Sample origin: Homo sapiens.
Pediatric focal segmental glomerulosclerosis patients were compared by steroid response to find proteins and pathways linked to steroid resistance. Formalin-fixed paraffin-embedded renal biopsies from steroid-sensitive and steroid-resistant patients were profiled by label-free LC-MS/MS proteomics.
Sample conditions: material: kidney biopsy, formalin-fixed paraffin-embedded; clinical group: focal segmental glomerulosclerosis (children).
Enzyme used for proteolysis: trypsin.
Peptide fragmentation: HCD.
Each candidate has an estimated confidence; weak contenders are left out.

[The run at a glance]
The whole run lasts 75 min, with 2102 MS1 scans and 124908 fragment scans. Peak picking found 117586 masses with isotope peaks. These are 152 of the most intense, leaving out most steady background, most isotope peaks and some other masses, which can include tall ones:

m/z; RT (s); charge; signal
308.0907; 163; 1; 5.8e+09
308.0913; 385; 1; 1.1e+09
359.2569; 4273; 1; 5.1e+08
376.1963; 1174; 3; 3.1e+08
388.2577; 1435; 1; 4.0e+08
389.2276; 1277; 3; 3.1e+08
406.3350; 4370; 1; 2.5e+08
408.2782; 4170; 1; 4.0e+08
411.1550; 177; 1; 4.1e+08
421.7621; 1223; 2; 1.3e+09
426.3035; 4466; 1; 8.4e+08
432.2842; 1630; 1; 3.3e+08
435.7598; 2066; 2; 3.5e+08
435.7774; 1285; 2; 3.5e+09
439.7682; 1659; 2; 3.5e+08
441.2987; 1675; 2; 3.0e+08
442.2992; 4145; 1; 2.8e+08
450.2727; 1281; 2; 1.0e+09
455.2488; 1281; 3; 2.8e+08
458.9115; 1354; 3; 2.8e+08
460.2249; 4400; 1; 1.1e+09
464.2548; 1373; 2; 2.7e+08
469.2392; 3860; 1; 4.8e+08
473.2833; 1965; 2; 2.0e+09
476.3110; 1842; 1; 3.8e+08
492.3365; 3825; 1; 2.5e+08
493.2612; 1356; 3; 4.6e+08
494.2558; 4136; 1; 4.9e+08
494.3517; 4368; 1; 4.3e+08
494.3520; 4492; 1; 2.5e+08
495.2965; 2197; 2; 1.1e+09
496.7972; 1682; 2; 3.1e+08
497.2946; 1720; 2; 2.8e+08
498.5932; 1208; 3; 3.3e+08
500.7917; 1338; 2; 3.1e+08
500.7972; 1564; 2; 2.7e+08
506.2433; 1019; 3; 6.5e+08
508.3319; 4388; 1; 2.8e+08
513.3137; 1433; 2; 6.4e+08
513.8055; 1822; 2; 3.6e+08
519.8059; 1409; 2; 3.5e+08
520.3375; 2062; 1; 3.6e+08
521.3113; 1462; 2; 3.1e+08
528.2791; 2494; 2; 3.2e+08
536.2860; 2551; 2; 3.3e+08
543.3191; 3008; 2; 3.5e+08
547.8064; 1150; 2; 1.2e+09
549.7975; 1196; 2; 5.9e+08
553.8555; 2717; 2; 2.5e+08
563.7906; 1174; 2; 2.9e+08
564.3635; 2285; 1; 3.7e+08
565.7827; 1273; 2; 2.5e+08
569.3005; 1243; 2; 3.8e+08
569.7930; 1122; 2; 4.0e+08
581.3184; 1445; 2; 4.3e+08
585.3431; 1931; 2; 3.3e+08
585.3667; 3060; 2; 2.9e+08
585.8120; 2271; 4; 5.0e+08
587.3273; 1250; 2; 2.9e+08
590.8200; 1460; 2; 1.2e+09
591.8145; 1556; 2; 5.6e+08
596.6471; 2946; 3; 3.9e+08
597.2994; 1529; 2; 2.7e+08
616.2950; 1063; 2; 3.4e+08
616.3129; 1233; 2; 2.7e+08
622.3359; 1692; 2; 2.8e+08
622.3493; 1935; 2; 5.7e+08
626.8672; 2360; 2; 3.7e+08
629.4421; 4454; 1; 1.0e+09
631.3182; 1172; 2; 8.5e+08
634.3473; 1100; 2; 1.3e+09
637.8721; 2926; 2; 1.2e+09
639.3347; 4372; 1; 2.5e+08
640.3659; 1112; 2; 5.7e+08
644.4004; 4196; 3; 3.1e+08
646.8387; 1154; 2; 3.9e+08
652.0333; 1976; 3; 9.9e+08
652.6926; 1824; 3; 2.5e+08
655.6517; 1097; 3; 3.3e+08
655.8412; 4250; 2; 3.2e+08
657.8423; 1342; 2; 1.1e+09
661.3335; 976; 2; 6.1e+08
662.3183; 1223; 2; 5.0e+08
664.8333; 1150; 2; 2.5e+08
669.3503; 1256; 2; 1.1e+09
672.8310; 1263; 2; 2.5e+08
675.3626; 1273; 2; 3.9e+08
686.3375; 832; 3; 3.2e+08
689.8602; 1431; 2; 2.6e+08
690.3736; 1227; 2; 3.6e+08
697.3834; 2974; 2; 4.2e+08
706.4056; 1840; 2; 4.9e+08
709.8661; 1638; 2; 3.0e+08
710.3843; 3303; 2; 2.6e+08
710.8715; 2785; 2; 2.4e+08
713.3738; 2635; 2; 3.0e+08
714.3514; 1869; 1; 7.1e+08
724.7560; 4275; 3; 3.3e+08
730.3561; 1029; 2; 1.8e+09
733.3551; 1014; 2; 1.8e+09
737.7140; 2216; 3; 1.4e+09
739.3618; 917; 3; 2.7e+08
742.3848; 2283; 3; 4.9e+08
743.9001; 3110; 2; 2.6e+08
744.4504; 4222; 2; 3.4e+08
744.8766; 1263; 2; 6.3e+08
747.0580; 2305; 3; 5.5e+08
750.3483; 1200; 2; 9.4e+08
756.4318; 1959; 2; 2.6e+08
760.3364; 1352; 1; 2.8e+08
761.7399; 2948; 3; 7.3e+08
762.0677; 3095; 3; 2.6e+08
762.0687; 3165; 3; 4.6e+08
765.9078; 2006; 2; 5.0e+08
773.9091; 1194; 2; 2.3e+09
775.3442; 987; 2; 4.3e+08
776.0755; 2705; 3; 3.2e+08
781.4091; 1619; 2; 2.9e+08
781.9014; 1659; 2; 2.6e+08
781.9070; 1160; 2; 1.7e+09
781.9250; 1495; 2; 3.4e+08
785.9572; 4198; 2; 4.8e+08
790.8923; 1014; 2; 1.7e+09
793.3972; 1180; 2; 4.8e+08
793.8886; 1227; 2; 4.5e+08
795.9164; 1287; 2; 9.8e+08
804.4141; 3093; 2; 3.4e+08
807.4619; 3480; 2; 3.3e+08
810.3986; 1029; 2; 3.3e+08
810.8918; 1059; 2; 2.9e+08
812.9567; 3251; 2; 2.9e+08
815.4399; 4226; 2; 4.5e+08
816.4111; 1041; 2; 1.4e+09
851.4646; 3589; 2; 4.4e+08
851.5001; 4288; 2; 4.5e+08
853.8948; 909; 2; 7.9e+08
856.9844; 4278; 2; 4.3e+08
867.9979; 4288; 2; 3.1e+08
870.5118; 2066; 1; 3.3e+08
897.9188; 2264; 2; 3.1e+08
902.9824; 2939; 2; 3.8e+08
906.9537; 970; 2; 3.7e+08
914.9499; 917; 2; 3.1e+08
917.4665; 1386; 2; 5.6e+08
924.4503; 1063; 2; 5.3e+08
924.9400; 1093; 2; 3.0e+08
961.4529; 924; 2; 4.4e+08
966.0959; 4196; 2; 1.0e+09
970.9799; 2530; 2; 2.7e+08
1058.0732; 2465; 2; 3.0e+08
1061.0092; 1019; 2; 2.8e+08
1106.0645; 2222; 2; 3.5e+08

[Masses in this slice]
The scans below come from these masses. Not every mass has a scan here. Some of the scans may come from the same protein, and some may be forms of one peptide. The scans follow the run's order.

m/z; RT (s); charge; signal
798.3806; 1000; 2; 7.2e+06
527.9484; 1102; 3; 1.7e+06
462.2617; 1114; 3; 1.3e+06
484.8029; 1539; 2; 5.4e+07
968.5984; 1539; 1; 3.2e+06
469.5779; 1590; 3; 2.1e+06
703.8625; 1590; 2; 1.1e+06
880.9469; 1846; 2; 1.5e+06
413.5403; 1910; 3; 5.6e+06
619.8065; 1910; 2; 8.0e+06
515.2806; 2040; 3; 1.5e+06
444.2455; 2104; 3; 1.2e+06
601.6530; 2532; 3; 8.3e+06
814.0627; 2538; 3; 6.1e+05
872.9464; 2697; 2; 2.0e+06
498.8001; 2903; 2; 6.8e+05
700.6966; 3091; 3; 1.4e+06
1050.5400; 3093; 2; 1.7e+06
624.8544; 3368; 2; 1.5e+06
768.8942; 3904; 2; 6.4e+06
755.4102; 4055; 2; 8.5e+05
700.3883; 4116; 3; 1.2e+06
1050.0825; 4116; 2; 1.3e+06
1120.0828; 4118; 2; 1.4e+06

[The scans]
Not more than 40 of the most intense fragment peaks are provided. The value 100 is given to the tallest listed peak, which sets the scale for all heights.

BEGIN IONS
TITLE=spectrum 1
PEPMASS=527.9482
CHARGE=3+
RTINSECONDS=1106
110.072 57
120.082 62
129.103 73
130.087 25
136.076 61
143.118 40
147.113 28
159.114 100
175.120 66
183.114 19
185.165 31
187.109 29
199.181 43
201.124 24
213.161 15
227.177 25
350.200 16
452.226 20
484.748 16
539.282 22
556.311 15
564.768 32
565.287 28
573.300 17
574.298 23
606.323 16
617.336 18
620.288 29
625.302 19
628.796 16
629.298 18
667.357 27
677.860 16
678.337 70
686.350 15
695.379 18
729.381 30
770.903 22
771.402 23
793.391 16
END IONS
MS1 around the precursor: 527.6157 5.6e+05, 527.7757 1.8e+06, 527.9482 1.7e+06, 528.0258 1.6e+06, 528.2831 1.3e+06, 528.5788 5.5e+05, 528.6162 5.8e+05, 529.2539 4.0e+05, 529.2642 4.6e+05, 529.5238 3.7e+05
Assignment: IIVQC[Carbamidomethyl]GPDVGRPDR
Chance of being right: 90%
Labelled peaks:
- 678.337: y12(2+)
- 175.120: y1
- 199.181: a2
- 564.768: y10(2+)
- 620.288: y11-17(2+)
- 227.177: b2
- 629.298: y11(2+) M+1
- 350.200: y6(2+)
- 484.748: y9(2+)
- 628.796: y11(2+)

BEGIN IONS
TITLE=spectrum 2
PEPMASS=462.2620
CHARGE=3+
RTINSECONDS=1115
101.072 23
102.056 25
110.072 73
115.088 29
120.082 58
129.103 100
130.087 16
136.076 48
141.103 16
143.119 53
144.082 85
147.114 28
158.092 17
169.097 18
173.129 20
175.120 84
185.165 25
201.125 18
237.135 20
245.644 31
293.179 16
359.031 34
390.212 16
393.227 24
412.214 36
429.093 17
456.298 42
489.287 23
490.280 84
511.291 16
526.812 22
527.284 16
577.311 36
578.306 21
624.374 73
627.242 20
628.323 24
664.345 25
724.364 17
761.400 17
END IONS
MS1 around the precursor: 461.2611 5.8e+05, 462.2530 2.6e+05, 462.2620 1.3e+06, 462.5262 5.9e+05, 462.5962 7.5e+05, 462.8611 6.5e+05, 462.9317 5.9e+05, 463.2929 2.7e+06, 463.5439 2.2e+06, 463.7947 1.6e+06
Assignment: LVK[Methyl]GPDPSSPAFR
Chance of being right: 65%
Next best: LVKGPD[Methyl]PSSPAFR (prob. 20%)
Labelled peaks (best match):
- 175.120: y1
- 490.280: y4
- 624.374: b6
- 120.082: immonium F
- 577.311: y5
- 245.644: y4(2+)
- 185.165: a2
- 664.345: y6
- 393.227: y3
- 158.092: y1-17
- 761.400: y7

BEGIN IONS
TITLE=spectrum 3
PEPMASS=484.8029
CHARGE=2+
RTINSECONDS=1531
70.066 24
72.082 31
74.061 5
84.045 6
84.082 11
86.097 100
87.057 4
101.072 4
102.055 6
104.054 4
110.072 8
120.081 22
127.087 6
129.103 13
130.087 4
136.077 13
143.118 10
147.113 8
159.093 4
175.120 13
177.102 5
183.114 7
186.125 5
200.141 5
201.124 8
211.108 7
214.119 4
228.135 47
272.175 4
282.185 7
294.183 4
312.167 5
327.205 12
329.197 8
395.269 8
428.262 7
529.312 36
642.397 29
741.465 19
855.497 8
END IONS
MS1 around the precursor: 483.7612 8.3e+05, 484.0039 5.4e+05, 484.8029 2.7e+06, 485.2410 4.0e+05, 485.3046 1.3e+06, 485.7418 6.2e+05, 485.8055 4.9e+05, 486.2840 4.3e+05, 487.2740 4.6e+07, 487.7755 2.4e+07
Assignment: LNVITVGPR
Chance of being right: 99%
Labelled peaks:
- 86.097: immonium L/I
- 228.135: b2
- 529.312: y5
- 72.082: immonium V
- 642.397: y6
- 70.066: immonium P
- 741.465: y7
- 175.120: y1
- 327.205: b3
- 329.197: y3
- 201.124: int. TV
- 428.262: y4
- 211.108: b2-17
- 183.114: int. TV-18
- 312.167: y3-17
- 74.061: immonium T
- 200.141: a2
- 186.125: int. NV-28
- 214.119: int. NV
- 272.175: y2
- 87.057: immonium N

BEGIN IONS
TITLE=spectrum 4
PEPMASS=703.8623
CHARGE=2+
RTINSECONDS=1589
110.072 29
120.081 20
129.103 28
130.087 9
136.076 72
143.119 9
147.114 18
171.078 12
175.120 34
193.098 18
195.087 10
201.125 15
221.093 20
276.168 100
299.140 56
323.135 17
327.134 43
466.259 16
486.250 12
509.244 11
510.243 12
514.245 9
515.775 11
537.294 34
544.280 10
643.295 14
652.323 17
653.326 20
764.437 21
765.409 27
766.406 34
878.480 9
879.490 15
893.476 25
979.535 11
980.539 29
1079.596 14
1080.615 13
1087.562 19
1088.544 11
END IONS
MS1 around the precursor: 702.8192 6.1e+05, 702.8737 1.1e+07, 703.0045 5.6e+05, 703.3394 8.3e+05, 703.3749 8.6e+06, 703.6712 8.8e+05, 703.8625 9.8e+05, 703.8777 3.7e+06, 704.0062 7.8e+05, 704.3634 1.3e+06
Assignment: GYVGHEFILDTR
Chance of being right: 99%
Labelled peaks:
- 276.168: y2
- 136.076: immonium Y
- 175.120: y1
- 110.072: immonium H
- 893.476: y7
- 764.437: y6
- 120.081: immonium F
- 221.093: b2
- 1087.562: y9
- 193.098: a2
- 643.295: b6
- 486.250: a5
- 515.775: y8(2+)
- 544.280: y9(2+)
- 195.087: int. GH
- 514.245: b5

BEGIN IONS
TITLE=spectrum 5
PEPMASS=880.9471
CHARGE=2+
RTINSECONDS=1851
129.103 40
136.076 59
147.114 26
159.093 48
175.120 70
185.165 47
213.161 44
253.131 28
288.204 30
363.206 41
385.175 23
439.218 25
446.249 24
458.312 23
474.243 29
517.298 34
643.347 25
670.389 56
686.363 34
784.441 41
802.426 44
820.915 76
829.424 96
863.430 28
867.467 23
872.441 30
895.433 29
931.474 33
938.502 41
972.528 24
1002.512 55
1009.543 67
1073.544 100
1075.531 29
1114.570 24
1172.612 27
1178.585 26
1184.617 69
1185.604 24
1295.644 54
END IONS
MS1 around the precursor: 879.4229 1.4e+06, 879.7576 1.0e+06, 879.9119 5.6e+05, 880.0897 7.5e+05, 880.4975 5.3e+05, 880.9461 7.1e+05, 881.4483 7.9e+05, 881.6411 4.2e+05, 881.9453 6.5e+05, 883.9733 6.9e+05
Assignment: LVTDC[Carbamidomethyl]VAAM[Oxidation]NPDAVLR
Chance of being right: 99%
Labelled peaks:
- 1073.544: y10
- 175.120: y1
- 1009.543: y10-64
- 670.389: y6
- 1002.512: y9
- 185.165: a2
- 213.161: b2
- 784.441: y7
- 931.474: y8
- 872.441: p-17(2+)
- 288.204: y2
- 1172.612: y11
- 458.312: y4
- 867.467: y8-64

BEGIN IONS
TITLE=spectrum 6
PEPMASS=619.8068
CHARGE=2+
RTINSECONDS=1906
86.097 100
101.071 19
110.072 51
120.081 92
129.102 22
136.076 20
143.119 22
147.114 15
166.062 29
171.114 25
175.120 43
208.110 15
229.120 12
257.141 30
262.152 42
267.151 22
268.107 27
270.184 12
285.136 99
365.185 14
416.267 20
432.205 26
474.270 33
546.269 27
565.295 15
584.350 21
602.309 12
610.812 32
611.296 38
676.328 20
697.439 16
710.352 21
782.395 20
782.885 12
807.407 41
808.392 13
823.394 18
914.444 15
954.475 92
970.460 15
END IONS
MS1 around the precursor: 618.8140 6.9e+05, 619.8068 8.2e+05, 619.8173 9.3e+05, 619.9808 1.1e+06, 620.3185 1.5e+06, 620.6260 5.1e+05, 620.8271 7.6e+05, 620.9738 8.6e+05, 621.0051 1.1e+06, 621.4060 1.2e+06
Assignment: FHFFEDQLR
Chance of being right: 99%
Labelled peaks:
- 86.097: immonium L/I
- 285.136: b2
- 954.475: y7
- 120.081: immonium F
- 110.072: immonium H
- 175.120: y1
- 807.407: y6
- 611.296: p-17(2+)
- 257.141: a2
- 546.269: y8(2+)
- 432.205: b3
- 416.267: y3
- 101.071: immonium Q

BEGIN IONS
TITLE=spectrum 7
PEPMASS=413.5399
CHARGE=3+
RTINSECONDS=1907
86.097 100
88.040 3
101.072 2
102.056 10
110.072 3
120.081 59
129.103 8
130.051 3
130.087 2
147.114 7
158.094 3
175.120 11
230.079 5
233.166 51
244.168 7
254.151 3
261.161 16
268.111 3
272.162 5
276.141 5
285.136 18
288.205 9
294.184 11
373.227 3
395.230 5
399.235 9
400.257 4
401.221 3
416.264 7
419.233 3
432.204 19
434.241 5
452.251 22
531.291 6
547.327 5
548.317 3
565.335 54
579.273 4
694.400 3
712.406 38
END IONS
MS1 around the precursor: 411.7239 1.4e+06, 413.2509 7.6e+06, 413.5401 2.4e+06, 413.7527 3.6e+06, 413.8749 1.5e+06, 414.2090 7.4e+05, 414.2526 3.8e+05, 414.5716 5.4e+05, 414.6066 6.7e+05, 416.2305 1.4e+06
Same neutral mass as scan 6, in a different charge state and at about the same time. Recurring here: that scan's b2, b3, y1 and y3.
Assignment: FHFFEDQLR
Chance of being right: 99%
Labelled peaks:
- 86.097: immonium L/I
- 120.081: immonium F
- 432.204: b3
- 285.136: b2
- 175.120: y1
- 102.056: immonium E
- 399.235: y3-17
- 288.205: y2
- 416.264: y3
- 531.291: y4
- 579.273: b4
- 110.072: immonium H
- 88.040: immonium D
- 158.094: y1-17
- 101.072: immonium Q
Probably mixed in: IFIGTFK (2+, m/z 413.25): y1 147.114, b2 261.161, y2 294.184, y3 395.230, y4 452.251, y5 565.335, y6 712.406

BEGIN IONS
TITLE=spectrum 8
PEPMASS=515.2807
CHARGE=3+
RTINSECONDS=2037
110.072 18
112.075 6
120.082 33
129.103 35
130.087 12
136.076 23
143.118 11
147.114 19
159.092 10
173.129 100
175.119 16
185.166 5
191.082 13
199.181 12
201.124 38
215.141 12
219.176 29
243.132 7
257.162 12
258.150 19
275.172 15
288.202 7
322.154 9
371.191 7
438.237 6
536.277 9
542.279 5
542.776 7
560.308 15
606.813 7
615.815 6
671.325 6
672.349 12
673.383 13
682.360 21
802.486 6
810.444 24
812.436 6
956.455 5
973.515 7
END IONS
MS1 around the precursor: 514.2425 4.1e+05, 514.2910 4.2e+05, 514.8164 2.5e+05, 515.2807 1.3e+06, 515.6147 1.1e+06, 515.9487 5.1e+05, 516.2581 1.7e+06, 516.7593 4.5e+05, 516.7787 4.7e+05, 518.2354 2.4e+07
Assignment: SLLEQYHLGLDQK
Chance of being right: 99%
Labelled peaks:
- 173.129: a2
- 201.124: b2
- 129.103: y1-18
- 810.444: y7
- 136.076: immonium Y
- 147.114: y1
- 258.150: y2-17
- 110.072: immonium H
- 560.308: y5
- 275.172: y2
- 673.383: y6
- 130.087: y1-17
- 257.162: y2-18
- 672.349: y11(2+)
- 973.515: y8
- 606.813: y10-18(2+)
- 371.191: int. LEQ
- 542.776: y9-17(2+)
- 615.815: y10(2+)
- 542.279: y9-18(2+)

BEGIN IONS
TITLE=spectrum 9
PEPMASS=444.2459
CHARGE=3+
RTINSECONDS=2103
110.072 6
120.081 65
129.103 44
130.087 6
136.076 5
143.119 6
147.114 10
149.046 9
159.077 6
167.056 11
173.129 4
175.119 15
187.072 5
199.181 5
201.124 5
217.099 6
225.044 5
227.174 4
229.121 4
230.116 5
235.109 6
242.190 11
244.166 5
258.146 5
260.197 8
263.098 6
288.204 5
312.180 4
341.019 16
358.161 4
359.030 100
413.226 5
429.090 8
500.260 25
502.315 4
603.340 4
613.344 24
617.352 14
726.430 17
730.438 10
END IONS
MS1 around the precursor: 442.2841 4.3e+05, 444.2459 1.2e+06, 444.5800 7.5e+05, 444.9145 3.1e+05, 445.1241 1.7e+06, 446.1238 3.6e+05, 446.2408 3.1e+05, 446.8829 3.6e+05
Assignment: FDAGTLLLSTHR
Chance of being right: 99%
Labelled peaks:
- 120.081: immonium F
- 500.260: y4
- 613.344: y5
- 726.430: y6
- 175.119: y1
- 235.109: a2
- 110.072: immonium H
- 413.226: y3
- 230.116: int. AGT
- 312.180: y2

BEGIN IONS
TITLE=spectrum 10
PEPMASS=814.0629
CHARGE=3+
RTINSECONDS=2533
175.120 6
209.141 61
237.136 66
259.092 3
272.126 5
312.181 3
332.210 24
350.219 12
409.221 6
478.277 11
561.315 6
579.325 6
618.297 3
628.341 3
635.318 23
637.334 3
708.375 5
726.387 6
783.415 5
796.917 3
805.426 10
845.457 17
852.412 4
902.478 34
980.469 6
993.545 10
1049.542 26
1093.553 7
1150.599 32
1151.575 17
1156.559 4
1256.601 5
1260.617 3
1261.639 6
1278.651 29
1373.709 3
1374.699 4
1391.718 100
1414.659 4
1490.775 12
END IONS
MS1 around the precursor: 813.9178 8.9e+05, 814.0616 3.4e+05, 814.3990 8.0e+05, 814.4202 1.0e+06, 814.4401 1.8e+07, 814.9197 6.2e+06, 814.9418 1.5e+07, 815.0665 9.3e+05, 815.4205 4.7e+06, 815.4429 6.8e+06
Assignment: GDPHEM[Oxidation]KITSAYLQDIENAYK at M+1
Chance of being right: 70%
Next best: GDP[Oxidation]HEMKITSAYLQDIENAYK at M+1 (prob. 20%)
Labelled peaks (best match):
- 1093.553: y9
- 980.469: y8
- 1256.601: y10
- 852.412: y7

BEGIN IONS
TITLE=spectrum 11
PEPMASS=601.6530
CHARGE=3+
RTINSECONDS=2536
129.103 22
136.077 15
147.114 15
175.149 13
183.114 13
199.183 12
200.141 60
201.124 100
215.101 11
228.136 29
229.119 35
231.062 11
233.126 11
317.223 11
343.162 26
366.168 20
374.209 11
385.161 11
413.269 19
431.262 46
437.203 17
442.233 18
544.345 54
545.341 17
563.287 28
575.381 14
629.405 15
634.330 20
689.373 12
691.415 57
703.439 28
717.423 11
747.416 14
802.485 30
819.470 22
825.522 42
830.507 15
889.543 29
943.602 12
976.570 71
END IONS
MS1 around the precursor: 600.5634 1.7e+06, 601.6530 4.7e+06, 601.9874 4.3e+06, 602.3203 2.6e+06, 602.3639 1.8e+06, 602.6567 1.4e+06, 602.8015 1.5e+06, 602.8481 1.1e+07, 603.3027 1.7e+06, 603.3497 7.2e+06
Assignment: not identified

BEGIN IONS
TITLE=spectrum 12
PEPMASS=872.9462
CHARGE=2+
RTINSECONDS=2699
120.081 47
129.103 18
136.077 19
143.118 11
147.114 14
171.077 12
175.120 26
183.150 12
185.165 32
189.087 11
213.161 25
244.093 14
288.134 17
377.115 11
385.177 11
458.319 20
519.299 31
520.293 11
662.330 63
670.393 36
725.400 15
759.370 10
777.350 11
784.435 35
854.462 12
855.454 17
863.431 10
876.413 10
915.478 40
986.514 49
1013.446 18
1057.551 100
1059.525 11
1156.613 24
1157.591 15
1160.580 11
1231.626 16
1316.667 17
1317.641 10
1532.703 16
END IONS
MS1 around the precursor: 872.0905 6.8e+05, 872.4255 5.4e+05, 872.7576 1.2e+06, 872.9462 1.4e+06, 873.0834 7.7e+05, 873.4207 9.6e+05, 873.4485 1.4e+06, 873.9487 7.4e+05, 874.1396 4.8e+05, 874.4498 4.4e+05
Relative to scan 5, this peptide measures about 16.00 Da lighter. Shared peaks include scan 5's b2, y1, y6 and y7. Shifted by that mass: scan 5's y8 to 915.478, y9 to 986.514, y10 to 1057.551, y11 to 1156.613.
Assignment: LVTDC[Carbamidomethyl]VAAMNPDAVLR
Chance of being right: 99%
Labelled peaks:
- 1057.551: y10
- 986.514: y9
- 915.478: y8
- 670.393: y6
- 784.435: y7
- 185.165: a2
- 175.120: y1
- 213.161: b2
- 1156.613: y11
- 1316.667: y12
- 377.115: int. TDC[Carbamidomethyl]
- 759.370: b7

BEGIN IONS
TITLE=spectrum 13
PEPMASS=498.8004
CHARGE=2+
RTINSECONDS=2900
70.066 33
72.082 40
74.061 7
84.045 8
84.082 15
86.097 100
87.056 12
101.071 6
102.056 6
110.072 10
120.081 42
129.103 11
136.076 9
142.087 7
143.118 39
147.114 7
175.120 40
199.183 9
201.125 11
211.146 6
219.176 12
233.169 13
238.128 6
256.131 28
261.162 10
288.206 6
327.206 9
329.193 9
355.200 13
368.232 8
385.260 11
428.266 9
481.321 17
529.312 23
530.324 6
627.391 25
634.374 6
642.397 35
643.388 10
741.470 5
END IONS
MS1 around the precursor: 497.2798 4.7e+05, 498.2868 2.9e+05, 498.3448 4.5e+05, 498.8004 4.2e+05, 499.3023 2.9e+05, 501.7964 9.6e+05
Compared with scan 3, this peptide measures about 28.00 Da heavier. The peaks in common include scan 3's y1, y3, y4, y5, y6 and y7. Shifted by that mass: that scan's b2 to 256.131, b3 to 355.200.
Assignment: [Formyl]-LNVITVGPR
Chance of being right: 90%
Labelled peaks:
- 86.097: immonium L/I
- 72.082: immonium V
- 175.120: y1
- 642.397: y6
- 70.066: immonium P
- 256.131: b2
- 529.312: y5
- 355.200: b3
- 87.056: immonium N
- 201.125: int. TV
- 329.193: y3
- 428.266: y4
- 327.206: a3
- 74.061: immonium T
- 142.087: b1
- 741.470: y7

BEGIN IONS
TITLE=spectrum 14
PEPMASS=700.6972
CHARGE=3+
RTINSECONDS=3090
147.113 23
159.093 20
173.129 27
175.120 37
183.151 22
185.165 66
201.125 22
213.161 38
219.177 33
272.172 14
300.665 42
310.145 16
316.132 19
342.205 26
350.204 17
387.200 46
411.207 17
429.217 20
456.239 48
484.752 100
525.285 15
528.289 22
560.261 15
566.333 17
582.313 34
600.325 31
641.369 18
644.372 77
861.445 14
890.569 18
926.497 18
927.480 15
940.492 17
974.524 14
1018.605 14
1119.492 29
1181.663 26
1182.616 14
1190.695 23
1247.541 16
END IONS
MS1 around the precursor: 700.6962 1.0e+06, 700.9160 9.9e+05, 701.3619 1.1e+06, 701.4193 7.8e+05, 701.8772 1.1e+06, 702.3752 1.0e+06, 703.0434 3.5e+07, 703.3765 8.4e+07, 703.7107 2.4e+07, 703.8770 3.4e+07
Relative to scan 1, the neutral mass is about 518.25 Da heavier. The peaks in common include scan 1's y1, y6(2+) and y9(2+).
Assignment: LVEWIIVQC[Trioxidation]GPDVGRPDR
Chance of being right: 90%
Labelled peaks:
- 484.752: y9(2+)
- 185.165: a2
- 456.239: y8(2+)
- 387.200: y3
- 300.665: y5(2+)
- 213.161: b2
- 175.120: y1
- 582.313: y5-18
- 600.325: y5
- 1119.492: y10
- 342.205: b3
- 528.289: b4
- 429.217: int. EWI
- 159.093: immonium W
- 316.132: int. EW
- 641.369: b5
- 350.204: y6(2+)
- 411.207: int. EWI-18
- 1247.541: y11
- 525.285: int. PDVGR

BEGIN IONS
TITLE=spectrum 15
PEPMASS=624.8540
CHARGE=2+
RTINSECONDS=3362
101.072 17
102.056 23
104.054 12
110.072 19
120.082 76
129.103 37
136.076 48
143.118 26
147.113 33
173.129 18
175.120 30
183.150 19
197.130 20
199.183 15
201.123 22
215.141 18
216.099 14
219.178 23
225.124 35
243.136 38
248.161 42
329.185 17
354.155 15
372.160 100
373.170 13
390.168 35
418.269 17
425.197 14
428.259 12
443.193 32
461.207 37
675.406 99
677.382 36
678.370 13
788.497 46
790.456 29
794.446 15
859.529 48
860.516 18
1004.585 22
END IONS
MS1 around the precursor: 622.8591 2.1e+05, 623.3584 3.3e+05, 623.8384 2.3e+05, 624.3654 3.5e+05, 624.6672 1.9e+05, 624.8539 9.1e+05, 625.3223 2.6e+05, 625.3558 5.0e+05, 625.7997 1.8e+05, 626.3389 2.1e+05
Assignment: [Formyl]-TLM[Oxidation]ALGSLAVTK
Chance of being right: 90%
Labelled peaks:
- 372.160: b3-18
- 675.406: y7
- 859.529: y9
- 788.497: y8
- 248.161: y2
- 243.136: b2
- 129.103: y1-18
- 461.207: b4
- 390.168: b3
- 225.124: b2-18
- 147.113: y1
- 102.056: a1
- 201.123: int. SL
- 215.141: a2
- 173.129: int. SL-28
- 418.269: y4
- 329.185: int. ALGS
- 104.054: immonium M

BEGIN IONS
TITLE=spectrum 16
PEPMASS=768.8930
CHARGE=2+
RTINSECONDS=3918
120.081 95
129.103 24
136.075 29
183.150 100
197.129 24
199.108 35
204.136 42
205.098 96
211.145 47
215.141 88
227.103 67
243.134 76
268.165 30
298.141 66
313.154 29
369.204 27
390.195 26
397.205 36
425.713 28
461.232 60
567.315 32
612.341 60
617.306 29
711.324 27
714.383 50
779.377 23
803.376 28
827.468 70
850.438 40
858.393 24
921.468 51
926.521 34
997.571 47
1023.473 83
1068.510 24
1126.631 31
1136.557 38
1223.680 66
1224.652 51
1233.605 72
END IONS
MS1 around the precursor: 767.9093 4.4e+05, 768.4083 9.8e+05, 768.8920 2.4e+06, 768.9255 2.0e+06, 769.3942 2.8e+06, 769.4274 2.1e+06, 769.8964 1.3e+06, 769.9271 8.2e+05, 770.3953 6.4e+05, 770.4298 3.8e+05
Assignment: FGVPLGYGGPHAAFF
Chance of being right: 90%
Labelled peaks:
- 205.098: b2
- 120.081: immonium F
- 1023.473: y10
- 1233.605: y12
- 1136.557: y11
- 268.165: int. PLG
- 136.075: immonium Y
- 617.306: y12(2+)
- 313.154: y2
- 803.376: y8

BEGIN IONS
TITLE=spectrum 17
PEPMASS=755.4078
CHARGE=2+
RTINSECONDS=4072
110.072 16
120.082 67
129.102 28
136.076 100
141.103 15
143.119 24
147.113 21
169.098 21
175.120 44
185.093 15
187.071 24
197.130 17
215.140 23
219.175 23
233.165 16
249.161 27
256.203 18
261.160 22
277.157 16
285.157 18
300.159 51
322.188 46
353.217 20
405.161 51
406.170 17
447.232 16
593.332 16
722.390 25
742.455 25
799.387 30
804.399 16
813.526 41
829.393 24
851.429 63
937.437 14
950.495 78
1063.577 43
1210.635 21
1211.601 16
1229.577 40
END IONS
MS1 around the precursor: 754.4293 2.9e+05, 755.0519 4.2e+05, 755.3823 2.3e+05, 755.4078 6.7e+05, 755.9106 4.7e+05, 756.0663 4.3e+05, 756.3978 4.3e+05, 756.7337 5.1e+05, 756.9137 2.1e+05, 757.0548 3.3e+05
Assignment: GELFLVEETGLFR
Chance of being right: 99%
Labelled peaks:
- 950.495: y8
- 120.082: immonium F
- 851.429: y7
- 300.159: b3
- 322.188: y2
- 175.120: y1
- 1063.577: y9
- 722.390: y6
- 187.071: b2
- 261.160: int. LF
- 1210.635: y10
- 593.332: y5
- 233.165: int. LF-28
- 447.232: b4

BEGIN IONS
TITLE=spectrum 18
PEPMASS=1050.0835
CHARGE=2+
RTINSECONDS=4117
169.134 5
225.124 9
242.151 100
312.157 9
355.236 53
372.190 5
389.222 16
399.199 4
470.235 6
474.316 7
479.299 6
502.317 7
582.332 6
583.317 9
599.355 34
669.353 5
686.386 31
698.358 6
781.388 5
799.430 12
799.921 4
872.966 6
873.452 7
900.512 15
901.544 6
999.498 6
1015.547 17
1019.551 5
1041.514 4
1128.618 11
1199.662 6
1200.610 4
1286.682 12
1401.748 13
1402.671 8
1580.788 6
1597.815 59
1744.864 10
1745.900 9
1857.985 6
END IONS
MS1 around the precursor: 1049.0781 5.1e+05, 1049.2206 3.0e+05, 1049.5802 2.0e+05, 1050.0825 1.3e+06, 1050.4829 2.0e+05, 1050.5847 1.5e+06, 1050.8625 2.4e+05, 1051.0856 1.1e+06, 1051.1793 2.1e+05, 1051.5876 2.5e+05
Assignment: IQIFPVDSAIDTISPLNQK
Chance of being right: 99%
Labelled peaks:
- 242.151: b2
- 1597.815: y15
- 355.236: b3
- 599.355: b5
- 686.386: y6
- 1015.547: y9
- 389.222: y3
- 900.512: y8
- 1401.748: y13
- 799.430: y15(2+)
- 1286.682: y12
- 1128.618: y10
- 312.157: int. PVD
- 225.124: b2-17
- 582.332: b5-17
- 872.966: y16(2+)
- 1580.788: y15-17
- 1199.662: y11
- 1857.985: y17
- 669.353: y6-17
- 372.190: y3-17

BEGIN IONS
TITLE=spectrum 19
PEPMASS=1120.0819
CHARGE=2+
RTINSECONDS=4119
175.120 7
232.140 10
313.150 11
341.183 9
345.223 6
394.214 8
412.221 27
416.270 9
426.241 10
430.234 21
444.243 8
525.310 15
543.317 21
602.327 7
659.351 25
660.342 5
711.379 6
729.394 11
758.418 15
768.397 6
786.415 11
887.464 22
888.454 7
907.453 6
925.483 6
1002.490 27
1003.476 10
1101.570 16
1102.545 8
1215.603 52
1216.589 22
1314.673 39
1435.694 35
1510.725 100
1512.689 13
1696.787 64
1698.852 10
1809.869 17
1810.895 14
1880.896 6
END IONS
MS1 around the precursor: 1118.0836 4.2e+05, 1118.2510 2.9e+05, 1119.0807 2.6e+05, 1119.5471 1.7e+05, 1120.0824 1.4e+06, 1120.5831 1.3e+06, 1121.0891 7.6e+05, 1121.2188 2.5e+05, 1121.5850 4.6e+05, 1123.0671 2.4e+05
Assignment: unidentified

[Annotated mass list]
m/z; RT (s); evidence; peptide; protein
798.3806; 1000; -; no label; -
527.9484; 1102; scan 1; IIVQC[Carbamidomethyl]GPDVGRPDR; TAGLN
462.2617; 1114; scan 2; LVK[Methyl]GPDPSSPAFR (site uncertain); THBS1
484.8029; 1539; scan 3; LNVITVGPR; CAT
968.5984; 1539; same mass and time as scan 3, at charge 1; LNVITVGPR; CAT
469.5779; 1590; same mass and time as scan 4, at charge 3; GYVGHEFILDTR; GLDC
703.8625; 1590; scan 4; GYVGHEFILDTR; GLDC
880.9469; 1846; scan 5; LVTDC[Carbamidomethyl]VAAM[Oxidation]NPDAVLR; BPNT1
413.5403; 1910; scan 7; FHFFEDQLR; OCIAD2
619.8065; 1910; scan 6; FHFFEDQLR; OCIAD2
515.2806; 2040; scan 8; SLLEQYHLGLDQK; GUSB
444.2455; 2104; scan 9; FDAGTLLLSTHR; VPS36
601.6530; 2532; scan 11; no label; -
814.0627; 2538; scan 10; GDPHEM[Oxidation]KITSAYLQDIENAYK at M+1 (site uncertain); NDUFA10
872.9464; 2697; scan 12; LVTDC[Carbamidomethyl]VAAMNPDAVLR; BPNT1
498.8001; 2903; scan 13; [Formyl]-LNVITVGPR; CAT
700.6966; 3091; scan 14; LVEWIIVQC[Trioxidation]GPDVGRPDR; TAGLN
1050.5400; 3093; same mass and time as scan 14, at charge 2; LVEWIIVQC[Trioxidation]GPDVGRPDR; TAGLN
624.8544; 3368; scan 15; [Formyl]-TLM[Oxidation]ALGSLAVTK; TAGLN
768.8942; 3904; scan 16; FGVPLGYGGPHAAFF; GLDC
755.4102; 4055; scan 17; GELFLVEETGLFR; ARHGEF16
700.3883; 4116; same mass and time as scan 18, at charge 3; IQIFPVDSAIDTISPLNQK; PPP1R21
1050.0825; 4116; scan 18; IQIFPVDSAIDTISPLNQK; PPP1R21
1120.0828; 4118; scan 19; no label; -

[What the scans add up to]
- Scans 1, 14 and 15: 3 peptides of Transgelin (TAGLN, Q01995). These scans cover residues 30-47 and 129-140 of its 201 residues.
- Scans 4 and 16: 2 peptides of Glycine dehydrogenase (decarboxylating), mitochondrial (GLDC, P23378). These scans cover residues 320-334 and 857-868 of its 1020 residues.